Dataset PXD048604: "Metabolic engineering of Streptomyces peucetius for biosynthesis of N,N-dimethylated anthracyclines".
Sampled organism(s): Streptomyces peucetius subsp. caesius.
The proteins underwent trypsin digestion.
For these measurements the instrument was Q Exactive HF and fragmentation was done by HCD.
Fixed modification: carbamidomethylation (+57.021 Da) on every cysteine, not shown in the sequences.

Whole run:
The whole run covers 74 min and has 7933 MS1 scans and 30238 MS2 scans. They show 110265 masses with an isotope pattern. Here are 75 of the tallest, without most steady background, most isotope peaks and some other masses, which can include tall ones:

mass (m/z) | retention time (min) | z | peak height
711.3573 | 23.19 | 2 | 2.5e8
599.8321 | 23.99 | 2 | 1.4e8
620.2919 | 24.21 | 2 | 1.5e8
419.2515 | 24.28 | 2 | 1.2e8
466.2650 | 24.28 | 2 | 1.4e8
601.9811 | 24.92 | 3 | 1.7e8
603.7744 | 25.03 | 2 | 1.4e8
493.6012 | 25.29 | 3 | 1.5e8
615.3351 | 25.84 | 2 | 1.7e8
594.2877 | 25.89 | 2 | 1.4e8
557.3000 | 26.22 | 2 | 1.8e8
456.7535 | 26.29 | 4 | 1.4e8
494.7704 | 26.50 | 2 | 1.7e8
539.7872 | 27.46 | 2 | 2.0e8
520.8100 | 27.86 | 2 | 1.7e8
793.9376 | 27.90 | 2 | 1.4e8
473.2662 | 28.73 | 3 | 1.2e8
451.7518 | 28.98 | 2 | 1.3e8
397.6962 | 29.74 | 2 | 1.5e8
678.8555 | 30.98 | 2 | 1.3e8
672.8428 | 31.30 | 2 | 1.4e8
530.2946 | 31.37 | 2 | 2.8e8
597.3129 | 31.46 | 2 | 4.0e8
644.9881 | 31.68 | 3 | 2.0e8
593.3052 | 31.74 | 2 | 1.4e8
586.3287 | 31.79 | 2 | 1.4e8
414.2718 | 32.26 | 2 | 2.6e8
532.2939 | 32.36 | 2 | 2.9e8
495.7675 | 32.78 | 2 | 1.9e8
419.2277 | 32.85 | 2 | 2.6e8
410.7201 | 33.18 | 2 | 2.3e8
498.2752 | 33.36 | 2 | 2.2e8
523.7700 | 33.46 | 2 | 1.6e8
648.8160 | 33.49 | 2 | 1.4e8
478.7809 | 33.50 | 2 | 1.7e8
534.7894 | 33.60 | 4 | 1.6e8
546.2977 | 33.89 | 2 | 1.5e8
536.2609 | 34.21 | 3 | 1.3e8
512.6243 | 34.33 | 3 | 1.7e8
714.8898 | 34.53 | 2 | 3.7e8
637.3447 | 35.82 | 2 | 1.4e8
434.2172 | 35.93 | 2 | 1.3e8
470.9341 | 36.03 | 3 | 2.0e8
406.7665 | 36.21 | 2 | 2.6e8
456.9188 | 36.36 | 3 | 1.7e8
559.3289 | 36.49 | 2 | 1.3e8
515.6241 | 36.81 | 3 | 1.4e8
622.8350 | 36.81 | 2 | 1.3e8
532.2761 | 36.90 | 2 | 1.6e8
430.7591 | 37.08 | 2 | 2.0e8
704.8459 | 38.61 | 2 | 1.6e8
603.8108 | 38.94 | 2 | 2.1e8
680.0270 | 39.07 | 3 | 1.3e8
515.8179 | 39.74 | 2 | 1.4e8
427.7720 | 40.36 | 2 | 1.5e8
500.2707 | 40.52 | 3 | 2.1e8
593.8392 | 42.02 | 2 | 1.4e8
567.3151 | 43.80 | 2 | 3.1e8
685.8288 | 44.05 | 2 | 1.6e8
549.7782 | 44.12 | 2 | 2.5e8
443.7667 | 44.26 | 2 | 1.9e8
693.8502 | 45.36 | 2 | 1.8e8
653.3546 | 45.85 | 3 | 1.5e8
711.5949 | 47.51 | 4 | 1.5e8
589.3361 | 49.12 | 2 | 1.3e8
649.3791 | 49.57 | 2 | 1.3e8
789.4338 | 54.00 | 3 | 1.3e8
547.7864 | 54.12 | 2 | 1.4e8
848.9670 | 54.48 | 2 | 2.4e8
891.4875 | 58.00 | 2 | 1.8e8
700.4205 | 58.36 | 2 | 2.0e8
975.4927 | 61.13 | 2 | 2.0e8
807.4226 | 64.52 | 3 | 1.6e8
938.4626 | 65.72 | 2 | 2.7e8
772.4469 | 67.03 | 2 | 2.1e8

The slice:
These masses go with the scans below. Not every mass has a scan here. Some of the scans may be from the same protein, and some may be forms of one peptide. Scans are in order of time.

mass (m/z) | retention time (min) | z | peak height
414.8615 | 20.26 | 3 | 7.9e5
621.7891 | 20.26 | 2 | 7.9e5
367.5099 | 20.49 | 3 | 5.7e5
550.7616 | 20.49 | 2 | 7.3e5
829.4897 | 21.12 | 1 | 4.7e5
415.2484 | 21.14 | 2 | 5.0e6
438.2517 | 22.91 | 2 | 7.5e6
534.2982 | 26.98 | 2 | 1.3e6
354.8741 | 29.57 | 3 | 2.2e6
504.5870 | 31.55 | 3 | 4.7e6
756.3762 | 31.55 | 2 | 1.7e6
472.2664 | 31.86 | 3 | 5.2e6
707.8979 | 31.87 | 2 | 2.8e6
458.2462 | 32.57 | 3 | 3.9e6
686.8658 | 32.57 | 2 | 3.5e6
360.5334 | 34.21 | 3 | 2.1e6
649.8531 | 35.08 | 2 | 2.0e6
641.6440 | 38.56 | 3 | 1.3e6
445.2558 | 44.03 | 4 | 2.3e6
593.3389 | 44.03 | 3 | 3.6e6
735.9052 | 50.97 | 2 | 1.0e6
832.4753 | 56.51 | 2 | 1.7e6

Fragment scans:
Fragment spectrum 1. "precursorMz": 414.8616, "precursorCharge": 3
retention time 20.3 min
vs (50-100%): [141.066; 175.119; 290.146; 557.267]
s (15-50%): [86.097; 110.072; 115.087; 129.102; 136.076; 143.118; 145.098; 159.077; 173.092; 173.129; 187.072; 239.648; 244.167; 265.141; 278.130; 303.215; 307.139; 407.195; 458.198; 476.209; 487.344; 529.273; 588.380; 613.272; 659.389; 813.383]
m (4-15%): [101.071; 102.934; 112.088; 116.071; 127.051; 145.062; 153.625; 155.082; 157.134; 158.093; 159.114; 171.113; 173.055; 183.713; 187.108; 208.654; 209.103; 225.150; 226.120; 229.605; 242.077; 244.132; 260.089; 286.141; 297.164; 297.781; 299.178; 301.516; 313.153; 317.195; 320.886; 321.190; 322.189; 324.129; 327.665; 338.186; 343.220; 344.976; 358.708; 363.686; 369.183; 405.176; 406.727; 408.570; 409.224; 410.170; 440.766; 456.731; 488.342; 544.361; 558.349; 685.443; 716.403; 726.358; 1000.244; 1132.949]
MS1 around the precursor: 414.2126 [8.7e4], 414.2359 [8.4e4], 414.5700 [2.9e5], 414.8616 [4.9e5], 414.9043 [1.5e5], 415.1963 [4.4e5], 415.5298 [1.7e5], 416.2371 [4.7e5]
Suggested sequence: ADGSVSIHADDR (99%)
From: Endonuclease NucS (nucS, A0ABY6IBR6)
Peak annotations:
ion	m/z
imm. L/I	86.097
imm. H	110.072
imm. R-NH3	112.088
y1-NH3	158.093
a2	159.077
y1	175.119
b2	187.072
internal GSV-H2O	226.120
y4-H2O^2	229.605
internal DGS-H2O	242.077
internal GSV	244.132
internal DGS	260.089
y2	290.146
y5^2	307.139
internal IHA	322.189
internal HAD	324.129
internal SIH	338.186
y6^2	363.686
y3	405.176
y7^2	407.195
y8^2	456.731
y4-H2O	458.198
y4	476.209
y5	613.272
y6	726.358
y7	813.383

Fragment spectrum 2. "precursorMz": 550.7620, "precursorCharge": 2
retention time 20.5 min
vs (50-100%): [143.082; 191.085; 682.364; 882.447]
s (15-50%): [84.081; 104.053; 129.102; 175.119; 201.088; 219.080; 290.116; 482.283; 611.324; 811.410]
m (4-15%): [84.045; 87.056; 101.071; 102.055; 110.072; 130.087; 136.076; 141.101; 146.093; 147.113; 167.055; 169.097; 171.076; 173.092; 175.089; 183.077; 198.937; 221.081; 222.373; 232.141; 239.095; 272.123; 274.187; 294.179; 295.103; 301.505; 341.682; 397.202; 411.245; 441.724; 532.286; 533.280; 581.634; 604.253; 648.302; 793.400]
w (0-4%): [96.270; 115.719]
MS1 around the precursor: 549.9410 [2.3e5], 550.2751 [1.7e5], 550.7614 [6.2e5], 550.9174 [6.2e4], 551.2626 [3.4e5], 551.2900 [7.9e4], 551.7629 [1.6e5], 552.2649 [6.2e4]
Suggested sequence: SMAEAEAHVR (99%)
From: Succinyl-diaminopimelate desuccinylase (dapE, A0ABY6IBW5)
Peak annotations:
ion	m/z
imm. E-H2O	84.045
imm. E	102.055
imm. M	104.053
imm. H	110.072
internal AE-CO	173.092
y1	175.119
internal AE-H2O	183.077
a2	191.085
internal AE	201.088
b2	219.080
internal AEA	272.123
y2	274.187
b3	290.116
y6^2	341.682
y7-H2O^2	397.202
y3	411.245
y8^2	441.724
y4	482.283
y5	611.324
y6	682.364
y7-H2O	793.400
y7	811.410
y8	882.447

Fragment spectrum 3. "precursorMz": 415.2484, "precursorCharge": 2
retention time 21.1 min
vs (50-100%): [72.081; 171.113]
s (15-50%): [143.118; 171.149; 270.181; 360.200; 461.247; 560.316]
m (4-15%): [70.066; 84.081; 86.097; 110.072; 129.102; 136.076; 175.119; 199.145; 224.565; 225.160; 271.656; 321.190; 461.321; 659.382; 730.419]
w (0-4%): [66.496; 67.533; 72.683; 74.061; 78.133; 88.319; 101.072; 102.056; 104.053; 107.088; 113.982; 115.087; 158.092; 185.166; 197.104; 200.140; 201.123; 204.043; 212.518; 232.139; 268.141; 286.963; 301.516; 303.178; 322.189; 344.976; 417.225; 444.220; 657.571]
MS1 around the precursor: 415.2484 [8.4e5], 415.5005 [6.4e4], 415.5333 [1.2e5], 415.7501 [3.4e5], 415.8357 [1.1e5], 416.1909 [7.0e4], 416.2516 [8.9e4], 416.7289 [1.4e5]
Suggested sequence: VAVVTGGAR (85%); or none of these (15%)
Peak annotations:
ion	m/z
imm. V	72.081
imm. T	74.061
a2	143.118
y1-NH3	158.092
b2	171.113
internal VV-CO	171.149
y1	175.119
internal VV	199.145
internal VT	201.123
b3	270.181
y6-H2O^2	271.656
y3	303.178
y7-H2O^2	321.190
y4	360.200
y5-NH3	444.220
y5	461.247
y6	560.316
y7	659.382
y8	730.419

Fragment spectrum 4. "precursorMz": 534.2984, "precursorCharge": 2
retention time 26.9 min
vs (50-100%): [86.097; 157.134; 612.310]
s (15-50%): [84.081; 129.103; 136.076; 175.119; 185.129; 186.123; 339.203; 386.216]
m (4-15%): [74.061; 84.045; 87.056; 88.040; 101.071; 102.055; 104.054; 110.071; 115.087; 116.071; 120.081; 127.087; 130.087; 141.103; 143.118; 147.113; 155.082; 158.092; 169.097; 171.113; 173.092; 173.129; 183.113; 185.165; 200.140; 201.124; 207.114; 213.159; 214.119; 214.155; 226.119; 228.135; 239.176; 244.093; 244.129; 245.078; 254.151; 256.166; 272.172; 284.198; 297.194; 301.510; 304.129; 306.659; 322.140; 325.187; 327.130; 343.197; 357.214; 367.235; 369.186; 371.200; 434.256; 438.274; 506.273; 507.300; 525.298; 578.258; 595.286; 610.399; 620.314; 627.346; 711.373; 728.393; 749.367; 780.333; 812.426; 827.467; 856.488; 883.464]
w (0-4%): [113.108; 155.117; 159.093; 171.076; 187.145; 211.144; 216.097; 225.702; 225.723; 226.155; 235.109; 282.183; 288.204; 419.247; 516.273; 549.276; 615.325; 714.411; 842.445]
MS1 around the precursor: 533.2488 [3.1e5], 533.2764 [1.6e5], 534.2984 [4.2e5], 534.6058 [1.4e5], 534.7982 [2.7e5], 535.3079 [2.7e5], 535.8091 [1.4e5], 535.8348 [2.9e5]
Suggested sequence: IAATVPEPNR (99%)
From: Succinyl-diaminopimelate desuccinylase (dapE, A0ABY6IBW5)
Peak annotations:
ion	m/z
imm. T	74.061
imm. E-H2O	84.045
imm. L/I	86.097
imm. N	87.056
imm. E	102.055
internal AT-H2O	155.082
a2	157.134
y1-NH3	158.092
internal AT	173.092
internal TV-CO	173.129
y1	175.119
internal TV-H2O	183.113
b2	185.129
internal TV	201.124
internal AAT-H2O	226.119
internal AAT	244.129
b3	256.166
y5^2	306.659
b4-H2O	339.203
internal AATV	343.197
b4	357.214
y3-NH3	369.186
y3	386.216
b5-H2O	438.274
y5-NH3	595.286
y5	612.310
y6	711.373
y7	812.426
y8	883.464

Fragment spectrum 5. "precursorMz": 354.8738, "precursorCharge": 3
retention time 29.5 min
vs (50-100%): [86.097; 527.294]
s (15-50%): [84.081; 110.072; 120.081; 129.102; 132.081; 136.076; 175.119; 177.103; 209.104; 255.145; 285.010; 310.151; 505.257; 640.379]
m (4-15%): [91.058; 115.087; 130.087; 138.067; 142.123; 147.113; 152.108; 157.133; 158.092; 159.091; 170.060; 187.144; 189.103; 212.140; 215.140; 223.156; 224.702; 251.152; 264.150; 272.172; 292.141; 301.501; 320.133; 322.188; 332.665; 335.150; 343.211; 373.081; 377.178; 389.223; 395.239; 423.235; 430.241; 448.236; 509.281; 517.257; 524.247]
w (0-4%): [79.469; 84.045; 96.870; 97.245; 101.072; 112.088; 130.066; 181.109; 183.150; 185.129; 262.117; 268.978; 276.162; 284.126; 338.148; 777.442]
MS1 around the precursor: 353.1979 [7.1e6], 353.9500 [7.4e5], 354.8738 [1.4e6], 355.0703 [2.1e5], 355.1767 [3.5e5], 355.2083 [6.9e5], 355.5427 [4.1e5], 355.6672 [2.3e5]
Suggested sequence: LTAHLPSAPR (99%)
From: Endonuclease NucS (nucS, A0ABY6IBR6)
Peak annotations:
ion	m/z
imm. L/I	86.097
imm. H	110.072
imm. R-NH3	112.088
y1-NH3	158.092
y1	175.119
internal AH-CO	181.109
a2	187.144
internal AH	209.104
b2	215.140
internal HL-CO	223.156
internal HL	251.152
y2-NH3	255.145
y5^2	264.150
y2	272.172
internal TAH-H2O	292.141
internal TAH	310.151
internal AHL	322.188
y3	343.211
y7^2	389.223
a4	395.239
b4	423.235
y4	430.241
y5-H2O	509.281
y5	527.294
y6	640.379
y7	777.442

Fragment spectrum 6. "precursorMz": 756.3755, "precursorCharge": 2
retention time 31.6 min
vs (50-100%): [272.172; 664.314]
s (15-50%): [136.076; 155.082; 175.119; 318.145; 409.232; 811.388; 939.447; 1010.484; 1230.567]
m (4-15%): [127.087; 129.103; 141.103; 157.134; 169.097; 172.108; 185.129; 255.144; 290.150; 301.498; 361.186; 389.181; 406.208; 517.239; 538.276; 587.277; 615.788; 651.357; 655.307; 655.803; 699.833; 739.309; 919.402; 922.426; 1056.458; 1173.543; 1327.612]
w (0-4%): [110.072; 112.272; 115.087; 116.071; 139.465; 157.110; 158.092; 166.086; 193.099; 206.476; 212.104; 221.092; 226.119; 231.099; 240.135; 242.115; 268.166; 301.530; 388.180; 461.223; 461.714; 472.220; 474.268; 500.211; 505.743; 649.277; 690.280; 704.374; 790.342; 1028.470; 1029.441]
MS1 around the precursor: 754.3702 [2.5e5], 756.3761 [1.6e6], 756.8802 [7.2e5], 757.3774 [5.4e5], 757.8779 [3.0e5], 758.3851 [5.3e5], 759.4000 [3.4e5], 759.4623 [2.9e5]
Suggested sequence: LAPGYAQCLEHPR (99%)
From: Gfo/Idh/MocA family oxidoreductase (OGH68_05350, A0ABY6I4L9)
Peak annotations:
ion	m/z
imm. H	110.072
internal PG-CO	127.087
imm. Y	136.076
internal AP-CO	141.103
internal PG	155.082
y1-H2O	157.110
a2	157.134
y1-NH3	158.092
internal AP	169.097
y1	175.119
b2	185.129
internal GY-CO	193.099
internal GY	221.092
internal APG	226.119
y2-NH3	255.144
y2	272.172
internal PGY	318.145
internal APGY	389.181
y3	409.232
y7-H2O^2	461.223
y7-NH3^2	461.714
y8^2	505.743
internal PGYAQ	517.239
y4	538.276
y9^2	587.277
y10^2	615.788
y5	651.357
y11-H2O^2	655.307
y11-NH3^2	655.803
y11^2	664.314
y12^2	699.833
y6	811.388
y7-NH3	922.426
y7	939.447
y8	1010.484
y9	1173.543
y10	1230.567
y11	1327.612

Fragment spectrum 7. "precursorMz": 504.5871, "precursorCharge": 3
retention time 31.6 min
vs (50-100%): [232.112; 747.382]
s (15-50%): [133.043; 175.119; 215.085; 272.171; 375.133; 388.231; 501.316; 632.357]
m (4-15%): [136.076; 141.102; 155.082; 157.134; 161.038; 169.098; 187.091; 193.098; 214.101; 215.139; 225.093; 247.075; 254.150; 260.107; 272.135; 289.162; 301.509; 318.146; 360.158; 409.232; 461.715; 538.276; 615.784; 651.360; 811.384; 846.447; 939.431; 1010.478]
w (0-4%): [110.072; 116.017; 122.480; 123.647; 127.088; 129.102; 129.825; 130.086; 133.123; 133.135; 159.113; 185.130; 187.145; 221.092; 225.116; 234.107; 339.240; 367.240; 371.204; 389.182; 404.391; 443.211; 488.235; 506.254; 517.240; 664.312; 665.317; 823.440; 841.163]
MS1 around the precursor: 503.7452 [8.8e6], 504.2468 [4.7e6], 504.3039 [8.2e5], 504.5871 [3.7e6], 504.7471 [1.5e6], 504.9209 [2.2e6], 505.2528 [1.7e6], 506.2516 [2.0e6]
The same neutral mass as scan 6, in a different charge state and at about the same time. Shared peaks include scan 6's y3, y4, y5, y6, y7, y8, y10^2 and y11^2.
Suggested sequence: LAPGYAQCLEHPR (99%)
From: Gfo/Idh/MocA family oxidoreductase (OGH68_05350, A0ABY6I4L9)
Peak annotations:
ion	m/z
imm. H	110.072
imm. C(cam)	133.043
imm. Y	136.076
a2	157.134
y1	175.119
b2	185.130
y2	272.171
internal PGY	318.146
internal APGY	389.182
y3	409.232
y11^3	443.211
y7-NH3^2	461.715
internal PGYAQ	517.240
y4	538.276
y10^2	615.784
y5	651.360
y11^2	664.312
y6	811.384
y7	939.431
y8	1010.478
Likely interfering peptide: CVDMIVNR, 2+, precursor 503.75. Ions: b2 260.107, y2 289.162, b3 375.133, y3 388.231, y4 501.316, y5 632.357, y6 747.382, y7 846.447

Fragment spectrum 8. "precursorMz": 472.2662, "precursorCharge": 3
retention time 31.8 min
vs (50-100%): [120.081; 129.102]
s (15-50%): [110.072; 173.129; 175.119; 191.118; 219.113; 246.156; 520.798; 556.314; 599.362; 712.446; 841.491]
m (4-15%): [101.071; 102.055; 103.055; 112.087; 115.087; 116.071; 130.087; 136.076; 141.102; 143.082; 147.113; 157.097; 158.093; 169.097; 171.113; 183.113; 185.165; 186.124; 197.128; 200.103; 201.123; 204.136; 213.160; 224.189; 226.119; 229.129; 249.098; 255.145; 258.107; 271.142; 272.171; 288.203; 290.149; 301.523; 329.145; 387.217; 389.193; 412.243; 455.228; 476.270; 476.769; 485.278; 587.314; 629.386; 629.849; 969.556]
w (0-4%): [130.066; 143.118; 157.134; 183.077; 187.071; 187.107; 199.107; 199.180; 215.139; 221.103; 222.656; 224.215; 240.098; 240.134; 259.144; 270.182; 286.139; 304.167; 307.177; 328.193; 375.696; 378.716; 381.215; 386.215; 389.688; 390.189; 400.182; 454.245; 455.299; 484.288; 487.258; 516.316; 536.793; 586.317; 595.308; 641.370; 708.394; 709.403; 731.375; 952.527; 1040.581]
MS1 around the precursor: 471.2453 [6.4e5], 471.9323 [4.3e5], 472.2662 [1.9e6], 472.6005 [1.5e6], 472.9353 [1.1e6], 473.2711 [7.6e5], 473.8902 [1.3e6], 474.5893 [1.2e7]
Suggested sequence: GVFAAQEIKPQAR (99%)
From: Endonuclease NucS (nucS, A0ABY6IBR6)
Peak annotations:
ion	m/z
imm. Q	101.071
imm. E	102.055
imm. R-NH3	112.087
internal AA-CO	115.087
imm. F	120.081
a2	129.102
internal AA	143.082
b2	157.097
y1-NH3	158.093
y1	175.119
internal FA-CO	191.118
internal AQ	200.103
internal FA	219.113
internal PQ	226.119
y2-NH3	229.129
internal QE-H2O	240.098
y2	246.156
internal QE	258.107
internal AAQ	271.142
internal FAA	290.149
b3	304.167
internal AQE	329.145
internal AAQE	400.182
y7-H2O^2	412.243
y4-NH3	454.245
y8-H2O^2	476.270
y8-NH3^2	476.769
y8^2	485.278
y9^2	520.798
y10^2	556.314
y5	599.362
y11^2	629.849
y6	712.446
y7	841.491
y8-NH3	952.527
y8	969.556
y9	1040.581

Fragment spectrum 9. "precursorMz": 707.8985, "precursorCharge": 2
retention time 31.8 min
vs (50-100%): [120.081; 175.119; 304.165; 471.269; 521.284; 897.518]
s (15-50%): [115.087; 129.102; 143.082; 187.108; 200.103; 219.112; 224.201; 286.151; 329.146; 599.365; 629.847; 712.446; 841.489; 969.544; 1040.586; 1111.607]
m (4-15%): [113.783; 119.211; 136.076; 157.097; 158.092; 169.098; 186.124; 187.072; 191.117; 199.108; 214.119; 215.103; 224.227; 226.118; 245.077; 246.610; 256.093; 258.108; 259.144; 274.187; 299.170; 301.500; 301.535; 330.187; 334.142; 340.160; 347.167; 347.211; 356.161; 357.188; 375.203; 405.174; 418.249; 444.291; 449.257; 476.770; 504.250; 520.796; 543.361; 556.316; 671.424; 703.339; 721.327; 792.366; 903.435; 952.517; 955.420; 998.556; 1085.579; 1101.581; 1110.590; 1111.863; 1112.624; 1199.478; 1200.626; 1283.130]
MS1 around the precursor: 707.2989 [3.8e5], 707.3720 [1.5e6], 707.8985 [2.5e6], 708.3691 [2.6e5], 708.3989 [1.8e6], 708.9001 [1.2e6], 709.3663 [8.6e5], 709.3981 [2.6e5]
Same neutral mass as scan 8, at another charge and at about the same time. Recurring here: scan 8's y5, y6, y7, y8, y9, y9^2, y10^2 and y11^2.
Suggested sequence: GVFAAQEIKPQAR (99%)
From: Endonuclease NucS (nucS, A0ABY6IBR6)
Peak annotations:
ion	m/z
internal AA-CO	115.087
imm. F	120.081
a2	129.102
internal AA	143.082
b2	157.097
y1-NH3	158.092
y1	175.119
internal FA-CO	191.117
internal AQ	200.103
internal FA	219.112
internal PQ	226.118
internal QE	258.108
b3-H2O	286.151
b3	304.165
internal AQE	329.146
b4-H2O	357.188
b4	375.203
y4	471.269
y8-NH3^2	476.770
y9^2	520.796
b10^2	521.284
y10^2	556.316
y5	599.365
y11^2	629.847
b7	703.339
y6	712.446
y7	841.489
y8-NH3	952.517
y8	969.544
y9	1040.586
y10	1111.607

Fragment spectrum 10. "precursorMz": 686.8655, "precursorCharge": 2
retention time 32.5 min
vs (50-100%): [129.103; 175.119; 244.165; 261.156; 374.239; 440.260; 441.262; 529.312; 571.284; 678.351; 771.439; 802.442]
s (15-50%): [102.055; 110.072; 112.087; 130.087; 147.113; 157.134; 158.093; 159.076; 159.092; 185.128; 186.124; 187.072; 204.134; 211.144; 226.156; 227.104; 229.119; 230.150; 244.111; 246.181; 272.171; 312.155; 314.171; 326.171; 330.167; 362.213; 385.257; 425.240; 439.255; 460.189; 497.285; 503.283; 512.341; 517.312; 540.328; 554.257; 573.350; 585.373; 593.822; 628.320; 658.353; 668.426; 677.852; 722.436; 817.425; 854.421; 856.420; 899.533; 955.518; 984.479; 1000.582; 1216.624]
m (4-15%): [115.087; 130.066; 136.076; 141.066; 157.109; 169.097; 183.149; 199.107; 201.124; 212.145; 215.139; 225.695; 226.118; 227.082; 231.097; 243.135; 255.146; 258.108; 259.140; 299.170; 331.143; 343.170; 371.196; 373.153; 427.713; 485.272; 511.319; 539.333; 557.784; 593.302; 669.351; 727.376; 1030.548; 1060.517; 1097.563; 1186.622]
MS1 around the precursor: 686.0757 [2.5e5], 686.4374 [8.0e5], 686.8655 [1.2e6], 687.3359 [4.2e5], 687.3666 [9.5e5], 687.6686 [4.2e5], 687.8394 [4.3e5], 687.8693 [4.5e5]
Suggested sequence: RGEIDGVEQLTR (99%)
From: Endonuclease NucS (nucS, A0ABY6IBR6)
Peak annotations:
ion	m/z
imm. E	102.055
imm. R-NH3	112.087
y1-H2O	157.109
y1-NH3	158.093
y1	175.119
y2-NH3	259.140
b3	343.170
internal EQL	371.196
y4	517.312
b5-NH3	554.257
b5	571.284
precursor-H2O^2	677.852
precursor-NH3^2	678.351
b7	727.376
y7	802.442
b8	856.420
b9	984.479
y9	1030.548
b10	1097.563
y11	1216.624

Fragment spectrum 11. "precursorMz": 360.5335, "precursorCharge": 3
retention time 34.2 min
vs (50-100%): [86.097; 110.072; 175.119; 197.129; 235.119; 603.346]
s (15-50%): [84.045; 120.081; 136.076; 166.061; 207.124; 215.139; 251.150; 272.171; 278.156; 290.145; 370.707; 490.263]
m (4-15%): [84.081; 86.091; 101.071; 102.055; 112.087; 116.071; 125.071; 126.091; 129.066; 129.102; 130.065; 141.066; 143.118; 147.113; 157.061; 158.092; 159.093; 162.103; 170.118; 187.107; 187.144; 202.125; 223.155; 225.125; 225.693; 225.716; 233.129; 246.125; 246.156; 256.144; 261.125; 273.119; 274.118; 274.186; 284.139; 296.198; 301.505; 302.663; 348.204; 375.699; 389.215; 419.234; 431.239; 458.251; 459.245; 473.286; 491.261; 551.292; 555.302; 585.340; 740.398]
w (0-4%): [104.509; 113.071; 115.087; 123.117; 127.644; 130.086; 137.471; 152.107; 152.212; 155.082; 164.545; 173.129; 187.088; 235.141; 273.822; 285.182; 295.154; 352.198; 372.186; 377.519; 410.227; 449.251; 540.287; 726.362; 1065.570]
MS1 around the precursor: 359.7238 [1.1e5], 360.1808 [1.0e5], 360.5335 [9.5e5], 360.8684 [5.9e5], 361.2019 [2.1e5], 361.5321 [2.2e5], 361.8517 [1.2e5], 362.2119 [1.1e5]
Suggested sequence: ELPHLTVDR (99%)
From: Succinyl-diaminopimelate desuccinylase (dapE, A0ABY6IBW5)
Peak annotations:
ion	m/z
imm. E-H2O	84.045
imm. L/I	86.097
a1	102.055
imm. H	110.072
imm. R-NH3	112.087
y1-NH3	158.092
y1	175.119
internal PH-CO	207.124
a2	215.139
internal HL-CO	223.155
b2-H2O	225.125
internal PH	235.119
internal HL	251.150
y2-NH3	273.119
y2	290.145
internal LPH	348.204
internal HLT	352.198
y6^2	370.707
y3-NH3	372.186
y3	389.215
y7-H2O^2	410.227
y7^2	419.234
internal PHLT	449.251
y4	490.263
y5-H2O	585.340
y5	603.346
y6	740.398

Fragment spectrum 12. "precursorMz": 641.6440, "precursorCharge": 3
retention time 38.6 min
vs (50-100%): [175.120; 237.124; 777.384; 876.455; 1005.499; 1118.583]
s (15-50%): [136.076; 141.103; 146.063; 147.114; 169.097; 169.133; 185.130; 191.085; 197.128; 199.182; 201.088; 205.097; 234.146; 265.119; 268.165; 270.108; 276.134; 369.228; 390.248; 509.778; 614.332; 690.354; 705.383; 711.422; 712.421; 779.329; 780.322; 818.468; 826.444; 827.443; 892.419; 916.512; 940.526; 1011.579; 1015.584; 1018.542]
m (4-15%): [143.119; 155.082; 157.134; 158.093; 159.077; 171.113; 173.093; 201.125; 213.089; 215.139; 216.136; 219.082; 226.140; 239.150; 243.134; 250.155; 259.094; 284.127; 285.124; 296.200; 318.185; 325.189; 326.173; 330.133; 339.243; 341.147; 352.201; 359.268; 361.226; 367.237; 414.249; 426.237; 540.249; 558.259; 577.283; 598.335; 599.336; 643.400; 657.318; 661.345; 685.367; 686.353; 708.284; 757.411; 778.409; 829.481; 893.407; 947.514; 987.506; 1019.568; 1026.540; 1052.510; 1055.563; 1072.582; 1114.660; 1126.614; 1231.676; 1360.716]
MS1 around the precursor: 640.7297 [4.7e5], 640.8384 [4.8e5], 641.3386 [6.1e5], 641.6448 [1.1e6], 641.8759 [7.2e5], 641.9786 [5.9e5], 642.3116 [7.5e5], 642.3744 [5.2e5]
Suggested sequence: MSGSAEEILEVSGQDSKR (99%)
From: Gfo/Idh/MocA family oxidoreductase (OGH68_05350, A0ABY6I4L9)
Peak annotations:
ion	m/z
y1-NH3	158.093
y1	175.120
a2	191.085
b2	219.082
internal AEE	330.133
y3	390.248
y6	690.354
y7	777.384
y8	876.455
y9	1005.499
y10	1118.583
y11	1231.676
y12	1360.716
Likely interfering peptide: APVVSGGDAAVVLK, 2+, precursor 641.87. Ions: y1 147.114, b2 169.097, b3 268.165, y3 359.268, b4 367.237, y9 829.481, y10 916.512, y11 1015.584

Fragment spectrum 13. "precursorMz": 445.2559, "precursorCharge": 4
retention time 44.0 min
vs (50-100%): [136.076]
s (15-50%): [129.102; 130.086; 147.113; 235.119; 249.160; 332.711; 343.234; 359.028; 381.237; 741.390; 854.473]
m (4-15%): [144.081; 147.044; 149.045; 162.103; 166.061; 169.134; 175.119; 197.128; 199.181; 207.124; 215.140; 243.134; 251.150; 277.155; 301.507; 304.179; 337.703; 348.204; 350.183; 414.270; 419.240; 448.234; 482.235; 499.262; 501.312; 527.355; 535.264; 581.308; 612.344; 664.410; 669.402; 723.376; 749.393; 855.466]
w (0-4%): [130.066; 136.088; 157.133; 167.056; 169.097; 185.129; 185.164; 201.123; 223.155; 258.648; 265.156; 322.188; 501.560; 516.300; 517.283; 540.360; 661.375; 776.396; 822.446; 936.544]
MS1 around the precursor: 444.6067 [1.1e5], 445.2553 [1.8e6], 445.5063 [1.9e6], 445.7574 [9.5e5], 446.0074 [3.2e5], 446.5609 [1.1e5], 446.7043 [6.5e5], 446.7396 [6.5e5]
Suggested sequence: YLELLNRDPHLAPVK (99%)
From: Endonuclease NucS (nucS, A0ABY6IBR6)
Peak annotations:
ion	m/z
y1-H2O	129.102
y1-NH3	130.086
imm. Y	136.076
y1	147.113
internal LA-CO	157.133
internal AP	169.097
internal PV-CO	169.134
internal LA	185.129
internal PV	197.128
internal PH-CO	207.124
internal LE-CO	215.140
internal HL-CO	223.155
internal PH	235.119
internal LE	243.134
a2	249.160
internal HL	251.150
b2	277.155
internal HLA	322.188
y6^2	332.711
y3	343.234
internal PHL	348.204
y7^2	381.237
y4	414.270
internal PHLA	419.240
internal LNRD	499.262
y5	527.355
y6	664.410

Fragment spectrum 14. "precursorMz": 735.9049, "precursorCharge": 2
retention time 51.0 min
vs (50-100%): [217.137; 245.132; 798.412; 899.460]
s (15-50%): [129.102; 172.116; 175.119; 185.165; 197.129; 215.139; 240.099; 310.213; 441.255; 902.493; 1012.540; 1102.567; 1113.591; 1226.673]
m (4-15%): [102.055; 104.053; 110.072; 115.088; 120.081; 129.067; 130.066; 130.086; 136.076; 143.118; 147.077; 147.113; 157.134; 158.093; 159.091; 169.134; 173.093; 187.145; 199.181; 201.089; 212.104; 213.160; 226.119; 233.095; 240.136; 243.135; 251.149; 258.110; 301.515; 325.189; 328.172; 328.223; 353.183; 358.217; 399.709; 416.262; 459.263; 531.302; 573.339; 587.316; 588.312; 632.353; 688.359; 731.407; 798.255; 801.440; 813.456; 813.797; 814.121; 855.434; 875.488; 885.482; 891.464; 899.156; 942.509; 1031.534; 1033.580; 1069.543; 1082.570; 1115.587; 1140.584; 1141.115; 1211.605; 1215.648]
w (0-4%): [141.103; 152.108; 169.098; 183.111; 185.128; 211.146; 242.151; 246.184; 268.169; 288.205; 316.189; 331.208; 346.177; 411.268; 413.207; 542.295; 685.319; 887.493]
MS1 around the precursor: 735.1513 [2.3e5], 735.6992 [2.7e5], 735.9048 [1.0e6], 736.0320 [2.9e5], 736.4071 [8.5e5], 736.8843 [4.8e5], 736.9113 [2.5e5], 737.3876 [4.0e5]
Suggested sequence: MILTITPNPSLDR (99%)
From: 1-phosphofructokinase (pfkB, A0ABY6I064)
Peak annotations:
ion	m/z
imm. M	104.053
y1-NH3	158.093
y1	175.119
internal LT-CO	187.145
internal LT-H2O	197.129
internal PN	212.104
internal LT	215.139
a2	217.137
b2	245.132
internal ILT-H2O	310.213
internal TIT	316.189
internal ILT	328.223
b3	358.217
y7^2	399.709
internal PSLD	413.207
b4-H2O	441.255
b4	459.263
y5	587.316
y7	798.412
y8	899.460
y9	1012.540
y10	1113.591
y11	1226.673
Likely interfering peptide: EQLAETLDEIGVR, 2+, precursor 736.89. Ions: b2 258.110, y3 331.208, y5 573.339, y6 688.359, y8 902.493, y9 1031.534

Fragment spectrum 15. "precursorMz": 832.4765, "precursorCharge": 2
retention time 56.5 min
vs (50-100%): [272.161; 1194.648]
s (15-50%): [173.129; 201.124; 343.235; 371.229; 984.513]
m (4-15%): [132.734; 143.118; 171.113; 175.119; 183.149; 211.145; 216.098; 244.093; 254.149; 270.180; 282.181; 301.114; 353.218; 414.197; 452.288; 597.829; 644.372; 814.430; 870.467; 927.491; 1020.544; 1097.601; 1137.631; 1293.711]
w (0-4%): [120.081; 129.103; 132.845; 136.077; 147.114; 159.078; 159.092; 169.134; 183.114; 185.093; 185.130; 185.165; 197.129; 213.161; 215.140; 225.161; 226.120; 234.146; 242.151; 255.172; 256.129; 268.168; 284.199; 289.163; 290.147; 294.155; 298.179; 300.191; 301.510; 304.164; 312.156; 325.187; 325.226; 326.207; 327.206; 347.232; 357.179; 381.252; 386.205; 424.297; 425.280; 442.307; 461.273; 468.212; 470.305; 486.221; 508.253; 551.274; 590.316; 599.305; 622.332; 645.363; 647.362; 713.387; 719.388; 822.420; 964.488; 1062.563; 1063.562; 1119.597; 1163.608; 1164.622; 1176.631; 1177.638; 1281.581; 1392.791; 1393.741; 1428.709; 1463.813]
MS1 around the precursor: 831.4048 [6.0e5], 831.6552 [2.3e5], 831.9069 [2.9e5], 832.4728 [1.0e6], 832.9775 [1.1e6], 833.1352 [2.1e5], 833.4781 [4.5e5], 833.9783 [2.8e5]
Suggested sequence: TVAVVPLGGPEGALLDR (99%)
From: 1-phosphofructokinase (pfkB, A0ABY6I064)
Peak annotations:
ion	m/z
internal VA-CO	143.118
internal VP-CO	169.134
internal VA	171.113
a2	173.129
y1	175.119
b2-H2O	183.114
internal PL-CO	183.149
internal AL	185.130
internal VP	197.129
b2	201.124
internal PL	211.145
internal GAL	242.151
b3-H2O	254.149
internal PLG	268.168
internal VAV	270.180
b3	272.161
y2	290.147
internal PLGG	325.187
a4	343.235
b4-H2O	353.218
b4	371.229
y3-NH3	386.205
b5-H2O	452.288
y12^2	597.829
y6	644.372
y13^2	647.362
y8	870.467
y9	927.491
y10	984.513
y11	1097.601
y12-H2O	1176.631
y12-H2O M+1	1177.638
y12	1194.648
y13	1293.711
y14	1392.791
y15	1463.813

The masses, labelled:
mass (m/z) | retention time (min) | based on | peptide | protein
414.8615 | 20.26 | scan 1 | ADGSVSIHADDR | nucS
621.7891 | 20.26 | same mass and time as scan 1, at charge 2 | ADGSVSIHADDR | nucS
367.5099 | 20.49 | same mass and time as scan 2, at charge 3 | SMAEAEAHVR | dapE
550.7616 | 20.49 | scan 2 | SMAEAEAHVR | dapE
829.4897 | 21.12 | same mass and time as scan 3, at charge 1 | VAVVTGGAR | -
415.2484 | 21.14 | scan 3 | VAVVTGGAR | -
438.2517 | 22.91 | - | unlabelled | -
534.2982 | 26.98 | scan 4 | IAATVPEPNR | dapE
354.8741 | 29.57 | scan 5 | LTAHLPSAPR | nucS
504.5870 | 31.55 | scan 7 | LAPGYAQCLEHPR | Gfo/Idh/MocA family oxidoreductase (A0ABY6I4L9)
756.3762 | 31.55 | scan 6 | LAPGYAQCLEHPR | Gfo/Idh/MocA family oxidoreductase (A0ABY6I4L9)
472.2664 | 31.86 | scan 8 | GVFAAQEIKPQAR | nucS
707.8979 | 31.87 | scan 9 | GVFAAQEIKPQAR | nucS
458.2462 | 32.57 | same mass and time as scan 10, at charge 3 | RGEIDGVEQLTR | nucS
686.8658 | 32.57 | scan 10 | RGEIDGVEQLTR | nucS
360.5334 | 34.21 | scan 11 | ELPHLTVDR | dapE
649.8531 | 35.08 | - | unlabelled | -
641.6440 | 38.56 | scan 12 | MSGSAEEILEVSGQDSKR | Gfo/Idh/MocA family oxidoreductase (A0ABY6I4L9)
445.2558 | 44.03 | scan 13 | YLELLNRDPHLAPVK | nucS
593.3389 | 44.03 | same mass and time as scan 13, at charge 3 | YLELLNRDPHLAPVK | nucS
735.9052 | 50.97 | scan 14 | MILTITPNPSLDR | pfkB
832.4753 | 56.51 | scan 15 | TVAVVPLGGPEGALLDR | pfkB

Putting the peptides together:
- Scans 1, 5, 8, 9, 10 and 13: 5 peptides of Endonuclease NucS (nucS, A0ABY6IBR6). These scans cover residues 16-25, 31-42 and 152-191 of its 220 residues.
- Scans 2, 4 and 11: 3 peptides of Succinyl-diaminopimelate desuccinylase (dapE, A0ABY6IBW5). These scans cover residues 42-50, 110-119 and 255-264 of its 359 residues.
- Scans 6, 7 and 12: 2 peptides of Gfo/Idh/MocA family oxidoreductase (OGH68_05350, A0ABY6I4L9). These scans cover residues 125-137 and 211-228 of its 301 residues.
- Scans 14 and 15: 2 peptides of 1-phosphofructokinase (pfkB, A0ABY6I064). These scans cover residues 1-13 and 53-69 of its 315 residues.